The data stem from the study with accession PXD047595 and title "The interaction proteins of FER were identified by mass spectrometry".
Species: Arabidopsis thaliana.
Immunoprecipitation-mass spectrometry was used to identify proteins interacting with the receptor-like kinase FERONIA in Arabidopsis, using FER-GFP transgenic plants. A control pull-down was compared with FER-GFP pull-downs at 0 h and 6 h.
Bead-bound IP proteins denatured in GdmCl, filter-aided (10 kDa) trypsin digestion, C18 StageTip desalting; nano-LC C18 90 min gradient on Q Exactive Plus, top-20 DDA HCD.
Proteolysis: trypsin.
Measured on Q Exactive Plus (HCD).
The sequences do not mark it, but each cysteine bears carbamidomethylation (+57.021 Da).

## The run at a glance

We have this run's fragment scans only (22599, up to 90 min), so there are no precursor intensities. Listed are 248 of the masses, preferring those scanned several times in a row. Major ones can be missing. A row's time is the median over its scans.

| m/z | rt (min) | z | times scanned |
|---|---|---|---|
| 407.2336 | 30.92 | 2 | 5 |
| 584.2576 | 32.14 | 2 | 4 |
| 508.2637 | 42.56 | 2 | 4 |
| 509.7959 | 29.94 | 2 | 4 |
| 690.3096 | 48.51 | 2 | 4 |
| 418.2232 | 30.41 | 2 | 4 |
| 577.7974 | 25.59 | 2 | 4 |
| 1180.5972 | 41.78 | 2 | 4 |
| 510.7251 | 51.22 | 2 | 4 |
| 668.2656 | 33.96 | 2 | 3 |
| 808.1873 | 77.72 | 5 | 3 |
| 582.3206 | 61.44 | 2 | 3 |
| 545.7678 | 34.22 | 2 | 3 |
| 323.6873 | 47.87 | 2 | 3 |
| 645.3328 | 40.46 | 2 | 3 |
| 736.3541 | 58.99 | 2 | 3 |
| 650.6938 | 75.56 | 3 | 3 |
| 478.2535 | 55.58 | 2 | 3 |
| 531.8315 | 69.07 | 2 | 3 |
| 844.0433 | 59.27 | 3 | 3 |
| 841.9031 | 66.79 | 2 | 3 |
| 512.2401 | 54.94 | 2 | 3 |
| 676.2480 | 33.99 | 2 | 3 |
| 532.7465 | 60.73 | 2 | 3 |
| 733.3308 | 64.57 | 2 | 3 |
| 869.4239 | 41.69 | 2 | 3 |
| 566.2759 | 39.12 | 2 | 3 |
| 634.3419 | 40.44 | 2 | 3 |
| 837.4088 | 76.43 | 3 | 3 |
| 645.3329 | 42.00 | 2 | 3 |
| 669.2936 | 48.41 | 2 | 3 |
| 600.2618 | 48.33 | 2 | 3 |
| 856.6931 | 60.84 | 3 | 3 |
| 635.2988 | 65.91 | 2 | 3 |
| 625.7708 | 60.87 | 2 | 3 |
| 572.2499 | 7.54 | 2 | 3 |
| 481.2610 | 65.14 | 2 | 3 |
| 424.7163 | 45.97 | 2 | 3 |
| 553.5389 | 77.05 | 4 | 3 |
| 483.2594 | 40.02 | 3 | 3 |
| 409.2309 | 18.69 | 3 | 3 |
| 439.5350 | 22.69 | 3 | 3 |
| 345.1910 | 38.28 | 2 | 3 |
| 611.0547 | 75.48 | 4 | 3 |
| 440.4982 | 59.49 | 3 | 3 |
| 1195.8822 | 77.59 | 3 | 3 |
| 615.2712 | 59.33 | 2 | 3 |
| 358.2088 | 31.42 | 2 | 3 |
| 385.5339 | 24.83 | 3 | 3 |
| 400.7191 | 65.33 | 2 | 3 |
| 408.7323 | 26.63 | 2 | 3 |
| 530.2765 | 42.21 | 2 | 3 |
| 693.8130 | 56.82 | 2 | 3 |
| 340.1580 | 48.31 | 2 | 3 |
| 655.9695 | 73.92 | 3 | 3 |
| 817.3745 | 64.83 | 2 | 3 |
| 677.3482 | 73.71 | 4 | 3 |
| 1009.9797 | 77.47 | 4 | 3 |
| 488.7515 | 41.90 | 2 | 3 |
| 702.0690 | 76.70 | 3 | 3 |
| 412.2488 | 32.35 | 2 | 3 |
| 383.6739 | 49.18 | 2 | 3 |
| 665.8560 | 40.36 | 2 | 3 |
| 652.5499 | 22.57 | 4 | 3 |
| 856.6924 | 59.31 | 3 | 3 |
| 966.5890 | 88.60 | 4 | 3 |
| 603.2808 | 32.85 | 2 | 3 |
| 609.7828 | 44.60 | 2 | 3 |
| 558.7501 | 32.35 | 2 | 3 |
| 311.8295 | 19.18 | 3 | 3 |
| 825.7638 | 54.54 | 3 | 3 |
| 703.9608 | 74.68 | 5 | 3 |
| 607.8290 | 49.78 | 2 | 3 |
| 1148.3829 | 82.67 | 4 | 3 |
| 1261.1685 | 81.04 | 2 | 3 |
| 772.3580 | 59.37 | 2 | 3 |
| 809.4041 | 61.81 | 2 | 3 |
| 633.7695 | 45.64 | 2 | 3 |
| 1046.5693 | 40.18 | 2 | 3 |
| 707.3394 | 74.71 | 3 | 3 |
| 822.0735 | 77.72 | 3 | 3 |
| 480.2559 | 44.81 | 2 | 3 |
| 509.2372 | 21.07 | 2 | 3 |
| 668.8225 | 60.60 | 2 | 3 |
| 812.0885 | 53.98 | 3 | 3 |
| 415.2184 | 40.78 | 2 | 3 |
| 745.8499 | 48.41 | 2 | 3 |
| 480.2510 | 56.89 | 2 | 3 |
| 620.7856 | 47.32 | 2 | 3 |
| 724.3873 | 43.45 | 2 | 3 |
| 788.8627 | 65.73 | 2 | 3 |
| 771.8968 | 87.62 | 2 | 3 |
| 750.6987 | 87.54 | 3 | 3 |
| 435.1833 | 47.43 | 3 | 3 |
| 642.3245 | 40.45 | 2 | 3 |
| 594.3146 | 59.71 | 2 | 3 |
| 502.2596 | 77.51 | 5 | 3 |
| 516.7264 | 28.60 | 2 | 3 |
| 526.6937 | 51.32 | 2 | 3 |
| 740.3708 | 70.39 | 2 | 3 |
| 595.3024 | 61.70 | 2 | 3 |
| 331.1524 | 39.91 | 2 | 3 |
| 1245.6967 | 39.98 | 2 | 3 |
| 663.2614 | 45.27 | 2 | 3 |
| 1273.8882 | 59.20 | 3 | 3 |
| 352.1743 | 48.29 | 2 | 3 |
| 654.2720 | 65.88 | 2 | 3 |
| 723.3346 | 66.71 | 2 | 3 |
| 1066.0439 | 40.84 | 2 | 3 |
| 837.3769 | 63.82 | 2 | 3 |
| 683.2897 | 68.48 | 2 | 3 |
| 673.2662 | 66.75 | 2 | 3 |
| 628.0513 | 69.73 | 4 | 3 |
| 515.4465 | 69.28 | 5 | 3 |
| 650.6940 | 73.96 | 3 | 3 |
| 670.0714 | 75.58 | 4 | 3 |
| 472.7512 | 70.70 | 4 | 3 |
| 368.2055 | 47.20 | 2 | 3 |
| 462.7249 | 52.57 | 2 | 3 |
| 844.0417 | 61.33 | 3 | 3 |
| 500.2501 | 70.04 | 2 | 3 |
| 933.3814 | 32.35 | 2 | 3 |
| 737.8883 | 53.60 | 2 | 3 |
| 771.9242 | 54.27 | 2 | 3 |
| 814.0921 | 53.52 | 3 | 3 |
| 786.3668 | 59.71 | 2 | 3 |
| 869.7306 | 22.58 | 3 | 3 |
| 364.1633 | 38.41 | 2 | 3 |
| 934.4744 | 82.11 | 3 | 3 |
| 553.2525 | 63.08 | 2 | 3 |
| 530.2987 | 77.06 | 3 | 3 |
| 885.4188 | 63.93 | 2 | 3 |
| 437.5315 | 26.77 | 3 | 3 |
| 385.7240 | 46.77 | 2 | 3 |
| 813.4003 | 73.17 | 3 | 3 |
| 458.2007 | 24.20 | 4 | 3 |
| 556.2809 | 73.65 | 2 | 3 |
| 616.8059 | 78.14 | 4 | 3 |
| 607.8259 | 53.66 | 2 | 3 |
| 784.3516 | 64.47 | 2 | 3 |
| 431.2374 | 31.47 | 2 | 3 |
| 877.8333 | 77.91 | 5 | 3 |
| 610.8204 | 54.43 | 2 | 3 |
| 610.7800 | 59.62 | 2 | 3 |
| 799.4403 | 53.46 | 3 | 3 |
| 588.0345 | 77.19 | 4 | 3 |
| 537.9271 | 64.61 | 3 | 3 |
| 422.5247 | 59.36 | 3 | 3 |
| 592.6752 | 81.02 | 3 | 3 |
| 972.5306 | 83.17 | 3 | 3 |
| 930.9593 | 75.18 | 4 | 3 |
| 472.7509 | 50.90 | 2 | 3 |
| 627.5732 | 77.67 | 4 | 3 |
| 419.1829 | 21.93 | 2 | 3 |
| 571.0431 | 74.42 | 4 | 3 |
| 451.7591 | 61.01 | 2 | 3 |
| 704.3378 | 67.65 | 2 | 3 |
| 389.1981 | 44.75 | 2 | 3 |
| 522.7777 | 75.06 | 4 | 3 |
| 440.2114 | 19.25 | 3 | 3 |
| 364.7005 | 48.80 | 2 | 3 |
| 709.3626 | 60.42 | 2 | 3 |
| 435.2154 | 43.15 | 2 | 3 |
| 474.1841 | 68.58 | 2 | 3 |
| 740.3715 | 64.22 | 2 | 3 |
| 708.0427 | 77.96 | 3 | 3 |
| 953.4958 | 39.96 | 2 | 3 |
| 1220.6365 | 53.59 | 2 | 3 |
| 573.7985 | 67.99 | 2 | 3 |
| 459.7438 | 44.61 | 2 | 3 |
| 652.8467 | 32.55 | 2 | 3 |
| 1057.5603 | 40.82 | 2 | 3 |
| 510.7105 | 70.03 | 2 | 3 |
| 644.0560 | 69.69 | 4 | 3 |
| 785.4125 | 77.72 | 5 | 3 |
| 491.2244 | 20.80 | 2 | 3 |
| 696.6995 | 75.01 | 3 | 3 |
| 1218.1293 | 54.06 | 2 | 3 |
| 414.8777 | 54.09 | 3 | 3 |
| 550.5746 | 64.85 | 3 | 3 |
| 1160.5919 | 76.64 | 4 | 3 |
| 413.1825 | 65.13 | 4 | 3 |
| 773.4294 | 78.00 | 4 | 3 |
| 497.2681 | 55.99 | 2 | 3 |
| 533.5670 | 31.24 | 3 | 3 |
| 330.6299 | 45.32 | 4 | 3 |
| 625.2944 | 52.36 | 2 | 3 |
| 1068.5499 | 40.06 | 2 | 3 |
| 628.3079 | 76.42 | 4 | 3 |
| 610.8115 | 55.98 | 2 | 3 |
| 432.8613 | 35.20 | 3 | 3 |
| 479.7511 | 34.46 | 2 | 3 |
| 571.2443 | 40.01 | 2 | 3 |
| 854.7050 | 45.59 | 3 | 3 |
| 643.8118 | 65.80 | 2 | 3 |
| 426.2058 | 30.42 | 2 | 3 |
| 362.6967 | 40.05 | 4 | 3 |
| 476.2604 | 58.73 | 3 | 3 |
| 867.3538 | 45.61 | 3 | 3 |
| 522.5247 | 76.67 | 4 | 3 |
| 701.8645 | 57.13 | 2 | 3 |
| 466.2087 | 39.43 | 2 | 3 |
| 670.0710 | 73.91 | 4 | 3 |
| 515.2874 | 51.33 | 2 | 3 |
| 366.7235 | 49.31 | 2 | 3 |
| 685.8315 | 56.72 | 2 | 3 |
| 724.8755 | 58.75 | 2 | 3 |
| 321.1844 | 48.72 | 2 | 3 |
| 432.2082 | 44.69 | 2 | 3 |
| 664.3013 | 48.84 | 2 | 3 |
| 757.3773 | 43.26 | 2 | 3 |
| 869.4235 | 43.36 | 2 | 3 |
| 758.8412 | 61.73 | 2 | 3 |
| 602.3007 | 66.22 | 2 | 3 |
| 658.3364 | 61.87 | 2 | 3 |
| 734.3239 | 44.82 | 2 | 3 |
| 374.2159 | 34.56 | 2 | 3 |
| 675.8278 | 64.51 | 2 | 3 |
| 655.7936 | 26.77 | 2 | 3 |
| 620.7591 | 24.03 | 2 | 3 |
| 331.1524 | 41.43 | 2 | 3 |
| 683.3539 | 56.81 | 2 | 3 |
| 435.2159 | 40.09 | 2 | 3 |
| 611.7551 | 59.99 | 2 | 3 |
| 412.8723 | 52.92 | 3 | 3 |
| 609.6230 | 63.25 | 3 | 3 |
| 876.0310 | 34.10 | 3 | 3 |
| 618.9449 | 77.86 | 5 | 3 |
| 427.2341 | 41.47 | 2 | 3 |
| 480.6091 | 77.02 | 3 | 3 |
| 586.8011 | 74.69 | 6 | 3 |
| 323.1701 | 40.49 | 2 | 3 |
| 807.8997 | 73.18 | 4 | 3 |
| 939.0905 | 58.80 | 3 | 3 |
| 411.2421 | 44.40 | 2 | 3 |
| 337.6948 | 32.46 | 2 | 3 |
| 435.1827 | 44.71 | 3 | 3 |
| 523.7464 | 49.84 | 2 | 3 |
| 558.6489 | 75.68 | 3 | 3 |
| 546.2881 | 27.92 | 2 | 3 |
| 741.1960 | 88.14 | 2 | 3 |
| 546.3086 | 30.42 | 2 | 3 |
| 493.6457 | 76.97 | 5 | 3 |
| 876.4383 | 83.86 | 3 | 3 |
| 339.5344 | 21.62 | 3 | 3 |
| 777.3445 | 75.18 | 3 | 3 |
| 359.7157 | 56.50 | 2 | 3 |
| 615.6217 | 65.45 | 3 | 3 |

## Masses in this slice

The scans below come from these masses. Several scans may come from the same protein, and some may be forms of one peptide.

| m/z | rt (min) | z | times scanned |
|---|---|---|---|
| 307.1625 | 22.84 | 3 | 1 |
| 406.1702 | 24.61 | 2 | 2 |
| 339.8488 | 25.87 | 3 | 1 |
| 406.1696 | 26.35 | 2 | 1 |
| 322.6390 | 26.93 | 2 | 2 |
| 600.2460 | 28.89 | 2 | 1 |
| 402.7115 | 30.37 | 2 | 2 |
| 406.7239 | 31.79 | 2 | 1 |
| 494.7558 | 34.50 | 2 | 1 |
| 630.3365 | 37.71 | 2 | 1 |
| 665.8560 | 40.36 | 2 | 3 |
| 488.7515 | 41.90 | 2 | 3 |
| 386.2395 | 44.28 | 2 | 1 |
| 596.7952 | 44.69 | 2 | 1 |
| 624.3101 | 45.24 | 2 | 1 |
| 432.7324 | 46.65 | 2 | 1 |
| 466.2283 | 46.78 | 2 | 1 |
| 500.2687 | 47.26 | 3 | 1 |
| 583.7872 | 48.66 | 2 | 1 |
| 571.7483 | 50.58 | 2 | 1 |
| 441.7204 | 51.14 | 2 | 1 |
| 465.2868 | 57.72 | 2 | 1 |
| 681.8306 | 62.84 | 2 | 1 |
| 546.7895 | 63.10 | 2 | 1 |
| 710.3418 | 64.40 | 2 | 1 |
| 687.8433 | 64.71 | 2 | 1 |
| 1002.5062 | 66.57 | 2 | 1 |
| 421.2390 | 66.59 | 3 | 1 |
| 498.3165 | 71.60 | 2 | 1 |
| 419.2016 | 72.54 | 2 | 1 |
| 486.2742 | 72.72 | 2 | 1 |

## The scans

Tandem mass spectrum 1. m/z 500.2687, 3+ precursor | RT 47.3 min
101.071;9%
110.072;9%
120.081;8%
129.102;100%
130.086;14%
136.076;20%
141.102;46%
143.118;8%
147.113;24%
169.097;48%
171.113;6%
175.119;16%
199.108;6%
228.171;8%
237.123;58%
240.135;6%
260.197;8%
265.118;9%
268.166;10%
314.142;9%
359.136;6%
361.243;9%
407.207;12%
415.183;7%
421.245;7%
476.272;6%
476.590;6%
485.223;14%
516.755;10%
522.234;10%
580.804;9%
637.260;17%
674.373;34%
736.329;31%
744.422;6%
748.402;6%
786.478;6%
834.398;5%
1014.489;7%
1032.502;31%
Assigned peaks: 129.102 y1-H2O; 130.086 y1-NH3; 141.102 a2; 147.113 y1; 169.097 b2; 240.135 b3; 260.197 y2; 268.166 int PAV; 359.136 int PTC; 361.243 y3; 415.183 int PTDT; 476.272 y4; 476.590 y13+++; 516.755 y9++; 580.804 y10++; 674.373 y6; 834.398 y7; 1014.489 y9-H2O; 1032.502 y9
ID: APAVKPTCPTDTLK
Estimated confidence: firm
From: At2g45180 (At2g45180, Q42044)

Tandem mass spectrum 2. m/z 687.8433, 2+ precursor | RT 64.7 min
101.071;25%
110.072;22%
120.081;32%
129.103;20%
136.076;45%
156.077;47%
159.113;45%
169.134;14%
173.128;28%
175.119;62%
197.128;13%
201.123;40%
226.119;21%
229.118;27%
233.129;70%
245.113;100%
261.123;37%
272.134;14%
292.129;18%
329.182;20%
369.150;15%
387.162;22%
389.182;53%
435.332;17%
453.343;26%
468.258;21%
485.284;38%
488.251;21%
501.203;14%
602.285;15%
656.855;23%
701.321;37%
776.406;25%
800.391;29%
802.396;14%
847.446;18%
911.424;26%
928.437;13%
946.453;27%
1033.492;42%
Assigned peaks: 175.119 y1; 201.123 a2; 229.118 b2; 488.251 y4; 602.285 y5; 802.396 y7; 928.437 y9-H2O; 946.453 y9; 1033.492 y10
ID: LDISGSSINPSER
Estimated confidence: firm
From: V-type proton ATPase subunit B3 (VHA-B3, Q8W4E2) (or a close relative)

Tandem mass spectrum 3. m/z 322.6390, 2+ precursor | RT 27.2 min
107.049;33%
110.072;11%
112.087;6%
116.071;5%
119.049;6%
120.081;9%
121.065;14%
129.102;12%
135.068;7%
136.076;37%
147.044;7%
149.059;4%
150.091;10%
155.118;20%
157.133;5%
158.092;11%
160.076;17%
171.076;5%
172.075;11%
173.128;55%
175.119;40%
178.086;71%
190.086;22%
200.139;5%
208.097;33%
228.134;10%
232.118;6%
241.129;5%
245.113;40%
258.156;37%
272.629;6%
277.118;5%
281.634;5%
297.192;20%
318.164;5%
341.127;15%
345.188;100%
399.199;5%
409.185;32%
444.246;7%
Assigned peaks: no ion series assigned
ID: unidentified

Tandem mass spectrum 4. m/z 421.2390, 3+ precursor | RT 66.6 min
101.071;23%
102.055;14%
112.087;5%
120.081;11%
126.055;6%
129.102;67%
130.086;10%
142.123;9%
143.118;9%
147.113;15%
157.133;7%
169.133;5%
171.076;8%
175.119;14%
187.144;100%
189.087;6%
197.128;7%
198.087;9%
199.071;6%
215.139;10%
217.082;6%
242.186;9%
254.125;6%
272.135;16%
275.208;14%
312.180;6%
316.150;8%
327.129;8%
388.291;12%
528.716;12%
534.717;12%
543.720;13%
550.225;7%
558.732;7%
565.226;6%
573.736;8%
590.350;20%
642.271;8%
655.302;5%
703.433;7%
Assigned peaks: 101.071 immonium Q; 102.055 immonium E; 129.102 y1-H2O; 130.086 y1-NH3; 147.113 y1; 187.144 a2; 197.128 b2-H2O; 215.139 b2; 275.208 y2; 316.150 int ISD; 388.291 y3; 590.350 y5; 703.433 y6
ID: TIQSEISDLKK
Estimated confidence: firm
From: AT3g61870/F21F14_40 (F21F14.40, Q9M277)

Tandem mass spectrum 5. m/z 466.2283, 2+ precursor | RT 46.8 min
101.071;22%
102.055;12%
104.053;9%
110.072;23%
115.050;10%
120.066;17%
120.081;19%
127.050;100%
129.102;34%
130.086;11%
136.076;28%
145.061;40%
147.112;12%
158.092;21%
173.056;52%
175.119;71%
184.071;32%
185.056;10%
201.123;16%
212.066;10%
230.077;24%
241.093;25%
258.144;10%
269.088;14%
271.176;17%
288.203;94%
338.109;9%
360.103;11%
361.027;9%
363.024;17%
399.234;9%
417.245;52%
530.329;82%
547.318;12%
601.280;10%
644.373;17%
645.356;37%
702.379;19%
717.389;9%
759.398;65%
Assigned peaks: 102.055 immonium E; 115.050 int GG; 145.061 a2; 158.092 y1-NH3; 173.056 b2; 175.119 y1; 212.066 b3-H2O; 230.077 b3; 269.088 b4-H2O; 271.176 y2-NH3; 288.203 y2; 399.234 y3-H2O; 417.245 y3; 530.329 y4; 645.356 y5; 702.379 y6; 759.398 y7
ID: GDGGDLEIR
Estimated confidence: firm
From: Heat shock protein 90-5, chloroplastic (HSP90-5, Q9SIF2)

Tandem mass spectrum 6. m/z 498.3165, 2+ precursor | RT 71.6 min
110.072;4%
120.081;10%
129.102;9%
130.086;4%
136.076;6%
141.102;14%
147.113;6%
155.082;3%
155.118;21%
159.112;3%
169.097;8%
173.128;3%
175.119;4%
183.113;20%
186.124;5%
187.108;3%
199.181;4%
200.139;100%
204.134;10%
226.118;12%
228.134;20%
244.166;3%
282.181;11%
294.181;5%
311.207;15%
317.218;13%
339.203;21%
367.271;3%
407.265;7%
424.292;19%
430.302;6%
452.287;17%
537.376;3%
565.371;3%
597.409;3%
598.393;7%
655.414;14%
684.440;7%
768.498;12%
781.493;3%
Assigned peaks: 129.102 y1-H2O; 130.086 y1-NH3; 141.102 int PA-CO; 147.113 y1; 155.082 int GP; 169.097 int PA; 186.124 y2-H2O; 187.108 y2-NH3; 200.139 a2; 204.134 y2; 226.118 int GPA; 228.134 b2; 282.181 int PAL; 317.218 y3; 339.203 int IGPA; 430.302 y4; 452.287 int PALIG; 598.393 y6; 655.414 y7; 768.498 y8
ID: NIIGPALIGK
Estimated confidence: firm
From: Bifunctional enolase 2/transcriptional activator (ENO2, P25696)

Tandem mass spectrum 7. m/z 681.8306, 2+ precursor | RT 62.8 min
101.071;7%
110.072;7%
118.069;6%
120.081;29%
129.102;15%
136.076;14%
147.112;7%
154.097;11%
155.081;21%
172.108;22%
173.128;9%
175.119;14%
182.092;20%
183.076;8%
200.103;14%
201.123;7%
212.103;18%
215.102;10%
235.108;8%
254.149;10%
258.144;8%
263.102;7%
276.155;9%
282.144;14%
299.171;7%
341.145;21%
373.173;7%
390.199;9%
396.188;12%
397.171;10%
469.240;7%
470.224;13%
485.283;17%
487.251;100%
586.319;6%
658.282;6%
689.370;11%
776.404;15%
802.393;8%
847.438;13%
Assigned peaks: 101.071 a1; 120.081 immonium F; 129.102 y1-H2O; 147.112 y1; 172.108 a2; 173.128 int TV-CO; 182.092 b2-H2O; 183.076 b2-NH3; 200.103 b2; 201.123 int TV; 212.103 int PN; 215.102 int VD; 235.108 int DF-CO; 258.144 y2-H2O; 263.102 int DF; 276.155 y2; 282.144 b3-NH3; 299.171 b3; 341.145 int PNE; 373.173 y3-NH3; 390.199 y3; 396.188 b4-H2O; 397.171 b4-NH3; 469.240 y4-H2O; 470.224 y4-NH3; 487.251 y4; 586.319 y5; 658.282 b6-H2O; 802.393 y7
ID: QAVDFDTVPNEK
Estimated confidence: firm
From: 3-oxoacyl-[acyl-carrier-protein] synthase I, chloroplastic (KAS1, P52410)

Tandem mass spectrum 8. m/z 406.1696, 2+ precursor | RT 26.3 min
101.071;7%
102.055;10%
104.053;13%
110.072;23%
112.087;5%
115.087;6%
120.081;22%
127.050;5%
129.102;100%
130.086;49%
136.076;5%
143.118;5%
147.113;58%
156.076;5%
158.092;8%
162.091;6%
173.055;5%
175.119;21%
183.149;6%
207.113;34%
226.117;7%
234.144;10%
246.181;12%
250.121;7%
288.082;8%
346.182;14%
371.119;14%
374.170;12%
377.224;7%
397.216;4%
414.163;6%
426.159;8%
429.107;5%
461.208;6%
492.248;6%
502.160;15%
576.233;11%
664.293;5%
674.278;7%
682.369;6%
Assigned peaks: 104.053 immonium M; 129.102 y1-H2O; 130.086 y1-NH3; 147.113 y1; 246.181 y2; 288.082 int GDD; 371.119 b4-CH4SO; 374.170 p-CH4SO++; 377.224 y3; 492.248 y4; 502.160 b5-CH4SO; 664.293 y6
ID: M[Oxidation]GDDMVK
Estimated confidence: firm
From: Glyceraldehyde-3-phosphate dehydrogenase GAPA1, chloroplastic (GAPA1, P25856) (or a close relative)

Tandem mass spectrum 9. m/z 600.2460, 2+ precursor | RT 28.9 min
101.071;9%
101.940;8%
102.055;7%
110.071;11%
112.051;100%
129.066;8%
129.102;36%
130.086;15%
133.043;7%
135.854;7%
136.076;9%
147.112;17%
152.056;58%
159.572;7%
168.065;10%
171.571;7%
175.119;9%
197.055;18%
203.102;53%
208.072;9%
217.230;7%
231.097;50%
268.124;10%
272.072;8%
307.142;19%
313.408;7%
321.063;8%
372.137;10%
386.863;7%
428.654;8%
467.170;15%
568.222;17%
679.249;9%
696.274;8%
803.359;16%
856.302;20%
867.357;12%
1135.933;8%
Assigned peaks: 101.071 immonium Q; 102.055 immonium E; 129.102 y1-H2O; 130.086 y1-NH3; 133.043 immonium C(cam); 147.112 y1; 203.102 a2; 231.097 b2; 307.142 y2; 428.654 y6++; 467.170 y3; 568.222 y4; 679.249 y5-NH3; 696.274 y5; 856.302 y6
ID: TEICQTCCK
Estimated confidence: firm
From: Zinc finger CCCH domain-containing protein 4 (At1g07360, Q9LNV5)

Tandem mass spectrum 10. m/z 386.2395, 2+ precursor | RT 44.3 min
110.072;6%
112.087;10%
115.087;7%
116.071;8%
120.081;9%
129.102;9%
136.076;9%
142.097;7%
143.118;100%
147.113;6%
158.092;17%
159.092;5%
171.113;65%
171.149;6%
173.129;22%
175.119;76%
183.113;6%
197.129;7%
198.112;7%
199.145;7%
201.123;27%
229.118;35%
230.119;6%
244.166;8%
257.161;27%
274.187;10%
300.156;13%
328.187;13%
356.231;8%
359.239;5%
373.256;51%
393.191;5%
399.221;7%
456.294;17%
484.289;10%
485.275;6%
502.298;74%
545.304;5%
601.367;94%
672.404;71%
Assigned peaks: 112.087 immonium R-NH3; 143.118 a2; 158.092 y1-NH3; 171.113 b2; 171.149 int VV-CO; 175.119 y1; 199.145 int VV; 201.123 int VE-CO; 229.118 int VE; 257.161 y2-NH3; 274.187 y2; 300.156 int AVE; 328.187 int VEV; 356.231 y3-NH3; 373.256 y3; 399.221 b4; 484.289 y4-H2O; 485.275 y4-NH3; 502.298 y4; 601.367 y5; 672.404 y6
ID: VAVEVVR
Estimated confidence: firm
From: Small ribosomal subunit protein uS17c (RPS17, P16180)

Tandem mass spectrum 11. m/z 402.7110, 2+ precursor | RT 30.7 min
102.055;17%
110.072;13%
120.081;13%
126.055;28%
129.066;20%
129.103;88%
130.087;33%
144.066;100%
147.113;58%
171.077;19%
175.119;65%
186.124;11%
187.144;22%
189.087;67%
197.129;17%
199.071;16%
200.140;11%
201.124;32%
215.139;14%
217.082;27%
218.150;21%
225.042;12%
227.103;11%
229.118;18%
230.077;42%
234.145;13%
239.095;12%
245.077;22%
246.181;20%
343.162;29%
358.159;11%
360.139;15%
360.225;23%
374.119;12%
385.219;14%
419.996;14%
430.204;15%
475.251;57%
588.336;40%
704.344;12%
Assigned peaks: 102.055 immonium E; 129.103 y1-H2O; 130.087 y1-NH3; 147.113 y1; 200.140 y2-H2O; 201.124 a2; 218.150 y2; 229.118 b2; 704.344 y6
ID: VEDELAK via the M+1 peak
Estimated confidence: good
Runners-up: SEIDNVK - speculative
Another sequence also explains some of the peaks.
From: 14-3-3-like protein GF14 epsilon (GRF10, P48347)

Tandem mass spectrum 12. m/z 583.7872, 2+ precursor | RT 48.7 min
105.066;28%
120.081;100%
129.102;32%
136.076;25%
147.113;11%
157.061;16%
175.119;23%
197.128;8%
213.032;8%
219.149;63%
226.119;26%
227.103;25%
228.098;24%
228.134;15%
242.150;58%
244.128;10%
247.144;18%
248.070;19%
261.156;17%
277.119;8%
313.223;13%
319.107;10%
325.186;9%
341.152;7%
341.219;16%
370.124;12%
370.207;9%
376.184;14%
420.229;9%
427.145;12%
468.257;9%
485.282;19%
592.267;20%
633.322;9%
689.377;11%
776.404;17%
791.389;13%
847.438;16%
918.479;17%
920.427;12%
Assigned peaks: 120.081 immonium F; 129.102 y1-H2O; 147.113 y1; 219.149 a2; 244.128 y2-NH3; 247.144 b2; 261.156 y2; 376.184 b3; 633.322 y6; 791.389 b8; 920.427 y9
ID: VFEGTSGIDNK
Estimated confidence: firm
From: V-type proton ATPase subunit B3 (VHA-B3, Q8W4E2) (or a close relative)

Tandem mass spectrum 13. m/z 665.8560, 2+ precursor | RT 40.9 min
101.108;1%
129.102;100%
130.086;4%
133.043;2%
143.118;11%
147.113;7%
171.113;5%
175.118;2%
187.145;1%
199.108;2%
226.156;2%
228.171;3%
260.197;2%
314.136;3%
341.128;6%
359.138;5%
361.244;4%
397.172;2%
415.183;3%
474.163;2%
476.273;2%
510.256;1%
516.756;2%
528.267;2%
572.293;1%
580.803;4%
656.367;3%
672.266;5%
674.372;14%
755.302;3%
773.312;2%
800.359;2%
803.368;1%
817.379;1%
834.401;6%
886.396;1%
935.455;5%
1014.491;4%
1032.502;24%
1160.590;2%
Compared with scan 1, this peptide measures about 168.09 Da lighter. Shared peaks include that scan's y2, y3, y4, y6, y7, y9, y9++ and y10++.
Assigned peaks: 101.108 immonium K; 129.102 y1-H2O; 130.086 y1-NH3; 133.043 immonium C(cam); 143.118 a2; 147.113 y1; 171.113 b2; 199.108 int PT; 226.156 int KP; 228.171 int VK; 260.197 y2; 314.136 int PTD; 341.128 int PTC-H2O; 359.138 int PTC; 361.244 y3; 415.183 int PTDT; 474.163 int CPTD; 476.273 y4; 516.756 y9++; 528.267 int PTDTL; 572.293 y10-NH3++; 580.803 y10++; 656.367 y6-H2O; 672.266 int PTCPTD; 674.372 y6; 817.379 y7-NH3; 834.401 y7; 935.455 y8; 1014.491 y9-H2O; 1032.502 y9; 1160.590 y10
ID: AVKPTCPTDTLK
Estimated confidence: firm
From: At2g45180 (At2g45180, Q42044)

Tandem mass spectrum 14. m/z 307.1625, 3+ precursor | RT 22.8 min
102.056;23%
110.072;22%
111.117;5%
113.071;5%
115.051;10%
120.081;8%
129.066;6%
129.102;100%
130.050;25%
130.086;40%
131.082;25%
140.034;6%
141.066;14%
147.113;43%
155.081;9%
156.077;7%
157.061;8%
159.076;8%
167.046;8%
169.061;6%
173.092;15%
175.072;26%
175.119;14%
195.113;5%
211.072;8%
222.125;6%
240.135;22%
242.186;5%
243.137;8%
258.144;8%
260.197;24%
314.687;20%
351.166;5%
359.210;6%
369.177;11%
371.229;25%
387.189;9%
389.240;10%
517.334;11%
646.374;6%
Assigned peaks: 102.056 immonium E; 129.102 y1-H2O; 130.086 y1-NH3; 147.113 y1; 175.072 a2; 242.186 y2-H2O; 260.197 y2; 314.687 y5-H2O++; 359.210 y6++; 371.229 y3-H2O; 387.189 b7++; 389.240 y3; 517.334 y4; 646.374 y5
ID: DSAEKELK
Estimated confidence: firm
From: Glyceraldehyde-3-phosphate dehydrogenase GAPA1, chloroplastic (GAPA1, P25856)

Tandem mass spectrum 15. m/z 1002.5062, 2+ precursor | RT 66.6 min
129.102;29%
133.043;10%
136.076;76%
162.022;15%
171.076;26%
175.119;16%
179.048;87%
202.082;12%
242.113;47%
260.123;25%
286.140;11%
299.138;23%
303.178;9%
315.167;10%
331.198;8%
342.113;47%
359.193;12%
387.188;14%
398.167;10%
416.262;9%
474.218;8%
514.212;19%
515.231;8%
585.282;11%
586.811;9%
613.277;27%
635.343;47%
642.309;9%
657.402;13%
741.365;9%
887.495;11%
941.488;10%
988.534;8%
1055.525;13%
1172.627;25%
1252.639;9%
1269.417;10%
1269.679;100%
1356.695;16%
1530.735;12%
Assigned peaks: 171.076 b2-H2O; 175.119 y1; 242.113 b3-H2O; 260.123 b3; 286.140 int AVD; 303.178 y2; 331.198 a4; 359.193 b4; 387.188 int TAVD; 416.262 y3; 474.218 b5; 586.811 y10++; 635.343 y11++; 657.402 y5; 887.495 y7; 988.534 y8; 1172.627 y10; 1269.679 y11
ID: STAVDSSSPPSTTELQIQR
Estimated confidence: good
From: AT3g61870/F21F14_40 (F21F14.40, Q9M277)

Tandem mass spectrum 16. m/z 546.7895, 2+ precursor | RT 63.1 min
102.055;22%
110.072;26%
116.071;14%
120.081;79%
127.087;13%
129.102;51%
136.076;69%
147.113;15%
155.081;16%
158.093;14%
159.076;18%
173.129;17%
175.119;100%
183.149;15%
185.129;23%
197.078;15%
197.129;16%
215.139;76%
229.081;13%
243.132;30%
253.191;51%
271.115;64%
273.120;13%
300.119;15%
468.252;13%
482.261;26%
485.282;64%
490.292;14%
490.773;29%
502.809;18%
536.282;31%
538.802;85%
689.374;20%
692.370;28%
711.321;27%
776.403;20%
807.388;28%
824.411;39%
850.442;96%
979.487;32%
Assigned peaks: 102.055 immonium E; 120.081 immonium F; 158.093 y1-NH3; 175.119 y1; 215.139 a2; 243.132 b2; 273.120 y2-NH3; 536.282 y4; 692.370 y6; 776.403 y7-NH3; 850.442 y8; 979.487 y9
ID: IEGTGVFVDR
Estimated confidence: firm
From: Glyceraldehyde-3-phosphate dehydrogenase GAPA1, chloroplastic (GAPA1, P25856) (or a close relative)

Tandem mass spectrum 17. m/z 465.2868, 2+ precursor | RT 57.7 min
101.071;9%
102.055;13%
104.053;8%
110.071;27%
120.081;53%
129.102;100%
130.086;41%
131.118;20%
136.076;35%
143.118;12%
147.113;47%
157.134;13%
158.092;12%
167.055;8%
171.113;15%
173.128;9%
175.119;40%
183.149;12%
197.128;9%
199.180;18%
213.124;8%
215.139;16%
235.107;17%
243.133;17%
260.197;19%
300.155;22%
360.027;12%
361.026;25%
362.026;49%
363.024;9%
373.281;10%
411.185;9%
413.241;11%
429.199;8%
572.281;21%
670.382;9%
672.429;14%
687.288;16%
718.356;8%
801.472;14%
Assigned peaks: 102.055 immonium E; 129.102 y1-H2O; 130.086 y1-NH3; 147.113 y1; 260.197 y2; 373.281 y3; 670.382 b6; 672.429 y6; 801.472 y7
ID: KEGLELLK
Estimated confidence: firm
From: Bifunctional enolase 2/transcriptional activator (ENO2, P25696)

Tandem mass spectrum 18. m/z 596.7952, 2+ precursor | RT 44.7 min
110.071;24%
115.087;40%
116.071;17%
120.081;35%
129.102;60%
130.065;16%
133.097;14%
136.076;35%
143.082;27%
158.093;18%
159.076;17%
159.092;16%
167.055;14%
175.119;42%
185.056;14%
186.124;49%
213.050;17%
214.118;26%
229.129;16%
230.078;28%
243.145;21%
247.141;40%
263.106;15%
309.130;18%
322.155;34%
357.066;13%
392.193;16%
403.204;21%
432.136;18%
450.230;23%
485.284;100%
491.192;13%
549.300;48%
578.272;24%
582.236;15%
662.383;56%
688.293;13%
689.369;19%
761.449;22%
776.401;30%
Assigned peaks: 158.093 y1-NH3; 175.119 y1; 213.050 b2-NH3; 230.078 b2; 432.136 b4; 450.230 y4; 549.300 y5; 662.383 y6; 761.449 y7
ID: DNSDVIVTSSR
Estimated confidence: firm
From: Small ribosomal subunit protein RACK1y (RACK1B, Q9C4Z6)

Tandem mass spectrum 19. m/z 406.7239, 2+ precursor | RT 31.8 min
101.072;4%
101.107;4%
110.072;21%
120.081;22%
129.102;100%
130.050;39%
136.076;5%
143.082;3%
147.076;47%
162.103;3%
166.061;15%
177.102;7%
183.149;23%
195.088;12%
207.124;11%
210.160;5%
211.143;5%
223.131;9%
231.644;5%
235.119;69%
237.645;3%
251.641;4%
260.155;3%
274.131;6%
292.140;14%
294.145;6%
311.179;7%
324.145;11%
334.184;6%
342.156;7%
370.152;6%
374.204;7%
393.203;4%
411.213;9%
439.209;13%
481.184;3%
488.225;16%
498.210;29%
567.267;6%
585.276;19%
Assigned peaks: 101.072 immonium Q; 101.107 a1; 110.072 immonium H; 120.081 immonium F; 130.050 y1-NH3; 147.076 y1; 210.160 b2-H2O; 211.143 b2-NH3; 223.131 b4-NH3++; 231.644 b4++; 251.641 b5-NH3++; 260.155 b5++; 292.140 int PHG; 294.145 y2; 334.184 int VPH; 342.156 int HGF; 439.209 int PHGF; 488.225 y4; 585.276 y5
ID: KVPHGFQ
Estimated confidence: firm
From: At2g45180 (At2g45180, Q42044)

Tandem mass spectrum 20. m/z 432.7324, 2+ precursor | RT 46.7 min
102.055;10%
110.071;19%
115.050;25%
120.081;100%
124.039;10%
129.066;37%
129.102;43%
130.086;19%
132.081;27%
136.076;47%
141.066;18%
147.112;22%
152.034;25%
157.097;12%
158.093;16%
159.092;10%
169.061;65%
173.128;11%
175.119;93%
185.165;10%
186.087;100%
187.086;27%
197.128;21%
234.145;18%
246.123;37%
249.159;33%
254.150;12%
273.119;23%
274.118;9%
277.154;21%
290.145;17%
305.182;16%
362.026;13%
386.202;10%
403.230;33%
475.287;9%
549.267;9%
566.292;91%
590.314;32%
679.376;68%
Assigned peaks: 136.076 immonium Y; 158.093 a2; 169.061 b2-NH3; 175.119 y1; 186.087 b2; 249.159 int IY-CO; 273.119 y2-NH3; 277.154 int IY; 290.145 y2; 386.202 y3-NH3; 403.230 y3; 549.267 y4-NH3; 566.292 y4; 679.376 y5
ID: GQIYIDR
Estimated confidence: firm
From: V-type proton ATPase subunit B3 (VHA-B3, Q8W4E2) (or a close relative)

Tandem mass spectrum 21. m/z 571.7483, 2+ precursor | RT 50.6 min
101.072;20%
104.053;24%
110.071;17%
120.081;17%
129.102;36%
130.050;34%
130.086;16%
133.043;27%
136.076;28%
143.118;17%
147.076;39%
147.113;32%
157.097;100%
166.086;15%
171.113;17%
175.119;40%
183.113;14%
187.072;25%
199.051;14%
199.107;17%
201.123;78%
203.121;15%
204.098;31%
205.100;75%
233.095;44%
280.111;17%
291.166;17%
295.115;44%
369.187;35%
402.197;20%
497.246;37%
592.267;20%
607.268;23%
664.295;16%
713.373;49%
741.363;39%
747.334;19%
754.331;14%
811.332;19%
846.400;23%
Assigned peaks: 104.053 immonium M; 129.102 y1-H2O; 130.086 y1-NH3; 147.113 y1; 205.100 a2; 233.095 b2; 664.295 y6; 747.334 y7-CH4SO; 811.332 y7; 846.400 y8-CH4SO
ID: TMVM[Oxidation]GDDMVK
Estimated confidence: good
From: Glyceraldehyde-3-phosphate dehydrogenase GAPA1, chloroplastic (GAPA1, P25856) (or a close relative)

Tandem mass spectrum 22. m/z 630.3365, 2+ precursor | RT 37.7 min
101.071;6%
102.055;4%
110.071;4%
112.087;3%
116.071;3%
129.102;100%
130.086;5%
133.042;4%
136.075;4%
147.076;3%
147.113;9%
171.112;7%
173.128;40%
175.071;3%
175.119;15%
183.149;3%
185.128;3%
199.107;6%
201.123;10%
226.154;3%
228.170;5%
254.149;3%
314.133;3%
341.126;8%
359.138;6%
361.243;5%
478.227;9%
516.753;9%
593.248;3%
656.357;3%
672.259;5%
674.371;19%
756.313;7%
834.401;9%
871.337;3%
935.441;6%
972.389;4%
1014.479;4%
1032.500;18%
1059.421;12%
Relative to scan 13, this peptide measures about 71.04 Da lighter. Recurring here: that scan's y1, y3, y6, y7, y8, y9 and y9++.
Assigned peaks: 129.102 y1-H2O; 130.086 y1-NH3; 133.042 immonium C(cam); 147.113 y1; 228.170 b2; 314.133 int PTD; 341.126 int PTC-H2O; 359.138 int PTC; 361.243 y3; 516.753 y9++; 656.357 y6-H2O; 672.259 int PTCPTD; 674.371 y6; 834.401 y7; 935.441 y8; 1032.500 y9
ID: VKPTCPTDTLK
Estimated confidence: firm
From: At2g45180 (At2g45180, Q42044)

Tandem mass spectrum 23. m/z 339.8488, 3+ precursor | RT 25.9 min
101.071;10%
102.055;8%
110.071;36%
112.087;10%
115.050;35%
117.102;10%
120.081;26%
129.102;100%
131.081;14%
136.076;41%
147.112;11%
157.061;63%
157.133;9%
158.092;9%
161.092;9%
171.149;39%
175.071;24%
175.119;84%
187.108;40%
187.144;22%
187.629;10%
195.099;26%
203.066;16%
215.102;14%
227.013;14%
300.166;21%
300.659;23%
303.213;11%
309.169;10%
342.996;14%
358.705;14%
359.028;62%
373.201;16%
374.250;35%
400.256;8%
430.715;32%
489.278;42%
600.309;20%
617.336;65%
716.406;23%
Assigned peaks: 101.071 immonium Q; 112.087 immonium R-NH3; 158.092 y1-NH3; 175.071 a2; 175.119 y1; 187.629 y3++; 203.066 b2; 300.166 y5-H2O++; 300.659 y5-NH3++; 303.213 y2; 309.169 y5++; 358.705 y6++; 374.250 y3; 489.278 y4; 600.309 y5-NH3; 617.336 y5; 716.406 y6
ID: SDVVQDAKR
Estimated confidence: firm
From: Coatomer subunit alpha-1 (At1g62020, Q94A40) (or a close relative)

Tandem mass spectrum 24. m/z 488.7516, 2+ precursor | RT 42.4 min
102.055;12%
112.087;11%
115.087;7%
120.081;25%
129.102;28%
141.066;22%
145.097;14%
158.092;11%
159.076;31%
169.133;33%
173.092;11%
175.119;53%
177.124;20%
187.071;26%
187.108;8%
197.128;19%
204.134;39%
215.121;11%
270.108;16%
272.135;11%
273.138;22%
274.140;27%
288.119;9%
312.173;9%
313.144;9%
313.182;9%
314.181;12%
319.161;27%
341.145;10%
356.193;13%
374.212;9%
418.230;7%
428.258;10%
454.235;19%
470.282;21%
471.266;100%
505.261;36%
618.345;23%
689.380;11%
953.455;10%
Assigned peaks: 102.055 immonium E; 129.102 y1-H2O; 159.076 a2; 187.071 b2; 187.108 y2-NH3; 204.134 y2; 270.108 b3-H2O; 288.119 b3; 319.161 y3; 341.145 b4-H2O; 418.230 y4; 505.261 y5; 618.345 y6; 689.380 y7
ID: GETAISVDGK
Estimated confidence: firm
From: Glyceraldehyde-3-phosphate dehydrogenase GAPA1, chloroplastic (GAPA1, P25856)

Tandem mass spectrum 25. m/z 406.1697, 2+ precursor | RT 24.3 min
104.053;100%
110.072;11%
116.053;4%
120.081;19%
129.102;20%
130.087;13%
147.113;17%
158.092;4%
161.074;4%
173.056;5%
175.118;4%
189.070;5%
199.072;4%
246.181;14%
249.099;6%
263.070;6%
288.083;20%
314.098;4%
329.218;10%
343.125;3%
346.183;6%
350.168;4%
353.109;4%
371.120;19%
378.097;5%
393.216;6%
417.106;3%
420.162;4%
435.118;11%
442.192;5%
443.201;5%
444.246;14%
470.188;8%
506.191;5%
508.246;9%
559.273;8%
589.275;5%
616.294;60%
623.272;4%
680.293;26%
Assigned peaks: 104.053 immonium M; 129.102 y1-H2O; 130.087 y1-NH3; 147.113 y1; 161.074 a2; 173.056 int GD; 189.070 b2; 246.181 y2; 263.070 int DM[Oxidation]; 288.083 int GDD; 329.218 y3-CH4SO; 378.097 int DDM[Oxidation]; 393.216 y3; 435.118 int GDDM[Oxidation]; 444.246 y4-CH4SO; 508.246 y4; 559.273 y5-CH4SO; 616.294 y6-CH4SO; 623.272 y5; 680.293 y6
ID: MGDDM[Oxidation]VK
Estimated confidence: firm
From: Glyceraldehyde-3-phosphate dehydrogenase GAPA1, chloroplastic (GAPA1, P25856) (or a close relative)

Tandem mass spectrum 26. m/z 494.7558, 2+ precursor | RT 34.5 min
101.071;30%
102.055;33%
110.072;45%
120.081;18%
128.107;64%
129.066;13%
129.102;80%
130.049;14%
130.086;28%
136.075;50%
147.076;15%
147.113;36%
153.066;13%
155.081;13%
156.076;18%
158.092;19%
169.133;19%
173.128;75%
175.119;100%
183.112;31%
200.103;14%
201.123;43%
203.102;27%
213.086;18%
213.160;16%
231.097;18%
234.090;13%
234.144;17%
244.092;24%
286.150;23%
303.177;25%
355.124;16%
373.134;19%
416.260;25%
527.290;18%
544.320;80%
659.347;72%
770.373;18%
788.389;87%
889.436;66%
Assigned peaks: 101.071 immonium Q; 102.055 immonium E; 158.092 y1-NH3; 173.128 a2; 175.119 y1; 183.112 b2-H2O; 201.123 b2; 203.102 int TE-CO; 213.086 int TE-H2O; 231.097 int TE; 244.092 int DQ; 286.150 y2-NH3; 303.177 y2; 355.124 int EDQ-H2O; 373.134 int EDQ; 416.260 y3; 527.290 y4-NH3; 544.320 y4; 659.347 y5; 770.373 y6-H2O; 788.389 y6; 889.436 y7
ID: VTEDQIQR
Estimated confidence: firm
From: UDP-glucose 6-dehydrogenase 2 (UGD2, Q9LIA8)

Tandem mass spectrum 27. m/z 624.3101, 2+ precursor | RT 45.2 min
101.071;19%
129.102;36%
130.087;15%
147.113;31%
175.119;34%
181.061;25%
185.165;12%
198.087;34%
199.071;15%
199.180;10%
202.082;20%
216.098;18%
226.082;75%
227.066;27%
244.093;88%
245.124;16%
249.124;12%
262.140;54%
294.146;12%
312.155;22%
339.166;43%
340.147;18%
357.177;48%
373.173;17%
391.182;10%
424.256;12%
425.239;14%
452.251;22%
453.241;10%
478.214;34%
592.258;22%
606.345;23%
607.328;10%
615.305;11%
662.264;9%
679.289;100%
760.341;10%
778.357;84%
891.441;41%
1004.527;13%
Assigned peaks: 101.071 a1; 129.102 y1-H2O; 130.087 y1-NH3; 147.113 y1; 202.082 int SN; 216.098 a2; 226.082 b2-H2O; 227.066 b2-NH3; 244.093 b2; 262.140 y2; 339.166 b3-H2O; 340.147 y6++; 357.177 b3; 373.173 y3-H2O; 391.182 y3; 452.251 b4-H2O; 478.214 y4; 592.258 y5; 615.305 p-H2O++; 662.264 y6-NH3; 679.289 y6; 760.341 y7-H2O; 778.357 y7; 891.441 y8; 1004.527 y9
ID: QDIIVSNSEDK
Estimated confidence: firm
From: Coatomer subunit alpha-1 (At1g62020, Q94A40) (or a close relative)

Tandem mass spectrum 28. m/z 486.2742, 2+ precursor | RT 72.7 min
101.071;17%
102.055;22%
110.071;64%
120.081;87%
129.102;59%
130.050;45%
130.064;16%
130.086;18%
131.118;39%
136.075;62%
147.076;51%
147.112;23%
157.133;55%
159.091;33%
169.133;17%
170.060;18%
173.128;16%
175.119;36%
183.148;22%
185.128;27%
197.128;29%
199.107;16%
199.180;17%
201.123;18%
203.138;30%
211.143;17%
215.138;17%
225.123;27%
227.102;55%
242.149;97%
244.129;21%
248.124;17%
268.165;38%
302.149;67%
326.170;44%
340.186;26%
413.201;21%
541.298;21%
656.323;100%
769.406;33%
Assigned peaks: 185.128 y2-H2O; 203.138 y2; 227.102 b2-NH3; 244.129 b2; 541.298 b5; 656.323 b6; 769.406 b7
ID: KDSPLDIIA
Estimated confidence: firm
From: Glyceraldehyde-3-phosphate dehydrogenase GAPA1, chloroplastic (GAPA1, P25856)

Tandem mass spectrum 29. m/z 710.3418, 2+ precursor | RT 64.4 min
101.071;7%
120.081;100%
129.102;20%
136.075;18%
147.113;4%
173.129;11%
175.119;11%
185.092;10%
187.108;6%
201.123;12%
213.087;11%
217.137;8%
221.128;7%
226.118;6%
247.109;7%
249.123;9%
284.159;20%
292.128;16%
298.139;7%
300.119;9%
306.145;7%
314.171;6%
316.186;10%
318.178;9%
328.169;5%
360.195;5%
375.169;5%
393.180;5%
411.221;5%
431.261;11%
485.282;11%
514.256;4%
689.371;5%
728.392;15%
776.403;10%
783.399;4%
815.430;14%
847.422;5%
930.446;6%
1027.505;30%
Assigned peaks: 120.081 immonium F; 129.102 y1-H2O; 147.113 y1; 185.092 int SP; 213.087 int PD; 221.128 int FT-CO; 249.123 int FT; 292.128 b3; 298.139 int PAE; 300.119 int PDS; 306.145 int GFT; 314.171 int AEL; 318.178 y3; 375.169 b4-H2O; 393.180 b4; 411.221 int PAEL; 431.261 y4; 514.256 y10++; 728.392 y7; 815.430 y8; 930.446 y9; 1027.505 y10
ID: SGFTPDSPAELGNK
Estimated confidence: firm
From: Heat shock protein 90-5, chloroplastic (HSP90-5, Q9SIF2)

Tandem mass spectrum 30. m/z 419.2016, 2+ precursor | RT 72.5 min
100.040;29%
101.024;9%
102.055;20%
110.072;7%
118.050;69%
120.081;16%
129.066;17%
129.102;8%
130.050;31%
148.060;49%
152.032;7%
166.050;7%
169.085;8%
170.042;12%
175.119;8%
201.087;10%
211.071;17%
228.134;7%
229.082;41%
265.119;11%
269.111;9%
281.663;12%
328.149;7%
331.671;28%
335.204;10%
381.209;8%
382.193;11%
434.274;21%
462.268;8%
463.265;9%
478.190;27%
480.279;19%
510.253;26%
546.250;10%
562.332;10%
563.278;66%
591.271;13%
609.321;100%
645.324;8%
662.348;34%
Assigned peaks: no ion series assigned
ID: none found

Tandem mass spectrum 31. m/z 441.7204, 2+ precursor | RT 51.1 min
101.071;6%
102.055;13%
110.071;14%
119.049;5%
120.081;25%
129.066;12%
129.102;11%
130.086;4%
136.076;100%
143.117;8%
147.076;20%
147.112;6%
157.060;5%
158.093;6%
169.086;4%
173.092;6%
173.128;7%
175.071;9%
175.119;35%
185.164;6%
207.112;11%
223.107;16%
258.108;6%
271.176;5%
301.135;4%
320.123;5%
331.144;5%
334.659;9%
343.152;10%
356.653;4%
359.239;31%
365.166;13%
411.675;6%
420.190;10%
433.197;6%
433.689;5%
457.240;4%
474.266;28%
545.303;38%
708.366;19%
Assigned peaks: 136.076 immonium Y; 147.076 a2; 157.060 b2-H2O; 158.093 y1-NH3; 175.071 b2; 175.119 y1; 258.108 int ADA; 271.176 y2-NH3; 320.123 b3-H2O; 359.239 y3; 457.240 y4-NH3; 474.266 y4; 545.303 y5; 708.366 y6
ID: SSYADALR
Estimated confidence: firm
From: V-type proton ATPase subunit B3 (VHA-B3, Q8W4E2) (or a close relative)

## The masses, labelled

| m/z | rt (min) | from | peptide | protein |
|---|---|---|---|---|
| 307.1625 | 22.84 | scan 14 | DSAEKELK | GAPA1 |
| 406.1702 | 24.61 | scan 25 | MGDDM[Oxidation]VK | GAPA1 (or a close relative) |
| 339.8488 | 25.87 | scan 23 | SDVVQDAKR | At1g62020 (or a close relative) |
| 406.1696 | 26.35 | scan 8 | M[Oxidation]GDDMVK | GAPA1 (or a close relative) |
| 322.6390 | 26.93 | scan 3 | unassigned | - |
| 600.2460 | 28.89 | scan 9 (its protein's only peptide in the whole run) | TEICQTCCK | At1g07360 (rests on one peptide) |
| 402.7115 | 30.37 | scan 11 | VEDELAK via the M+1 peak | GRF10 |
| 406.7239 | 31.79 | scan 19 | KVPHGFQ | At2g45180 (Q42044) |
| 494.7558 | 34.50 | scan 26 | VTEDQIQR | UGD2 |
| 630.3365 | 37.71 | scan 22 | VKPTCPTDTLK | At2g45180 (Q42044) |
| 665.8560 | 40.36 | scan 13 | AVKPTCPTDTLK | At2g45180 (Q42044) |
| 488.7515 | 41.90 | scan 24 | GETAISVDGK | GAPA1 |
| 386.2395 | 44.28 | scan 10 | VAVEVVR | RPS17 |
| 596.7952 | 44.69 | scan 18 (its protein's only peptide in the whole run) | DNSDVIVTSSR | RACK1B (rests on one peptide) |
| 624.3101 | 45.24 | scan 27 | QDIIVSNSEDK | At1g62020 (or a close relative) |
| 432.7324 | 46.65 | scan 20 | GQIYIDR | VHA-B3 (or a close relative) |
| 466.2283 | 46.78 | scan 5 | GDGGDLEIR | HSP90-5 |
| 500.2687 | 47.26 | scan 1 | APAVKPTCPTDTLK | At2g45180 (Q42044) |
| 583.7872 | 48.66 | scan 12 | VFEGTSGIDNK | VHA-B3 (or a close relative) |
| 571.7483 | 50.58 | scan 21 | TMVM[Oxidation]GDDMVK | GAPA1 (or a close relative) |
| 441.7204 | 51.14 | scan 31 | SSYADALR | VHA-B3 (or a close relative) |
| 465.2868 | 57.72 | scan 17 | KEGLELLK | ENO2 |
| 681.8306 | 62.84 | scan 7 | QAVDFDTVPNEK | KAS1 |
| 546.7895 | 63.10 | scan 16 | IEGTGVFVDR | GAPA1 (or a close relative) |
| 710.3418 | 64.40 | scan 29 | SGFTPDSPAELGNK | HSP90-5 |
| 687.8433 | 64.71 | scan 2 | LDISGSSINPSER | VHA-B3 (or a close relative) |
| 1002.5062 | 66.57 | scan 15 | STAVDSSSPPSTTELQIQR | F21F14.40 |
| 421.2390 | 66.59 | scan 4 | TIQSEISDLKK | F21F14.40 |
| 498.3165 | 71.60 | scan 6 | NIIGPALIGK | ENO2 |
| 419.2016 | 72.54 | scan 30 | unassigned | - |
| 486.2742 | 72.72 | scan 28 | KDSPLDIIA | GAPA1 |

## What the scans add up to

- Scans 1, 13, 19 and 22: 4 peptides of At2g45180 (At2g45180, Q42044). These scans cover residues 45-58 and 126-132 of its 134 residues.
- Scans 2, 12, 20 and 31: 4 peptides of V-type proton ATPase subunit B3 (VHA-B3, Q8W4E2). These scans cover residues 70-80, 123-135, 278-285 and 352-358 of its 487 residues. Each could also come from a close relative.
- Scans 4 and 15: 2 peptides of AT3g61870/F21F14_40 (F21F14.40, Q9M277). These scans cover residues 117-127 and 139-157 of its 272 residues.
- Scans 5 and 29: 2 peptides of Heat shock protein 90-5, chloroplastic (HSP90-5, Q9SIF2). These scans cover residues 130-138 and 715-728 of its 780 residues.
- Scans 6 and 17: 2 peptides of Bifunctional enolase 2/transcriptional activator (ENO2, P25696). These scans cover residues 72-81 and 226-233 of its 444 residues.
- Scans 8, 14, 16, 21, 24, 25 and 28: 6 peptides of Glyceraldehyde-3-phosphate dehydrogenase GAPA1, chloroplastic (GAPA1, P25856). These scans cover residues 84-92, 123-132, 156-165, 324-331 and 360-369 of its 396 residues. 3 of the peptides could also come from a close relative.
- Scans 23 and 27: 2 peptides of Coatomer subunit alpha-1 (At1g62020, Q94A40). These scans cover residues 260-270 and 404-412 of its 1216 residues. Each could also come from a close relative.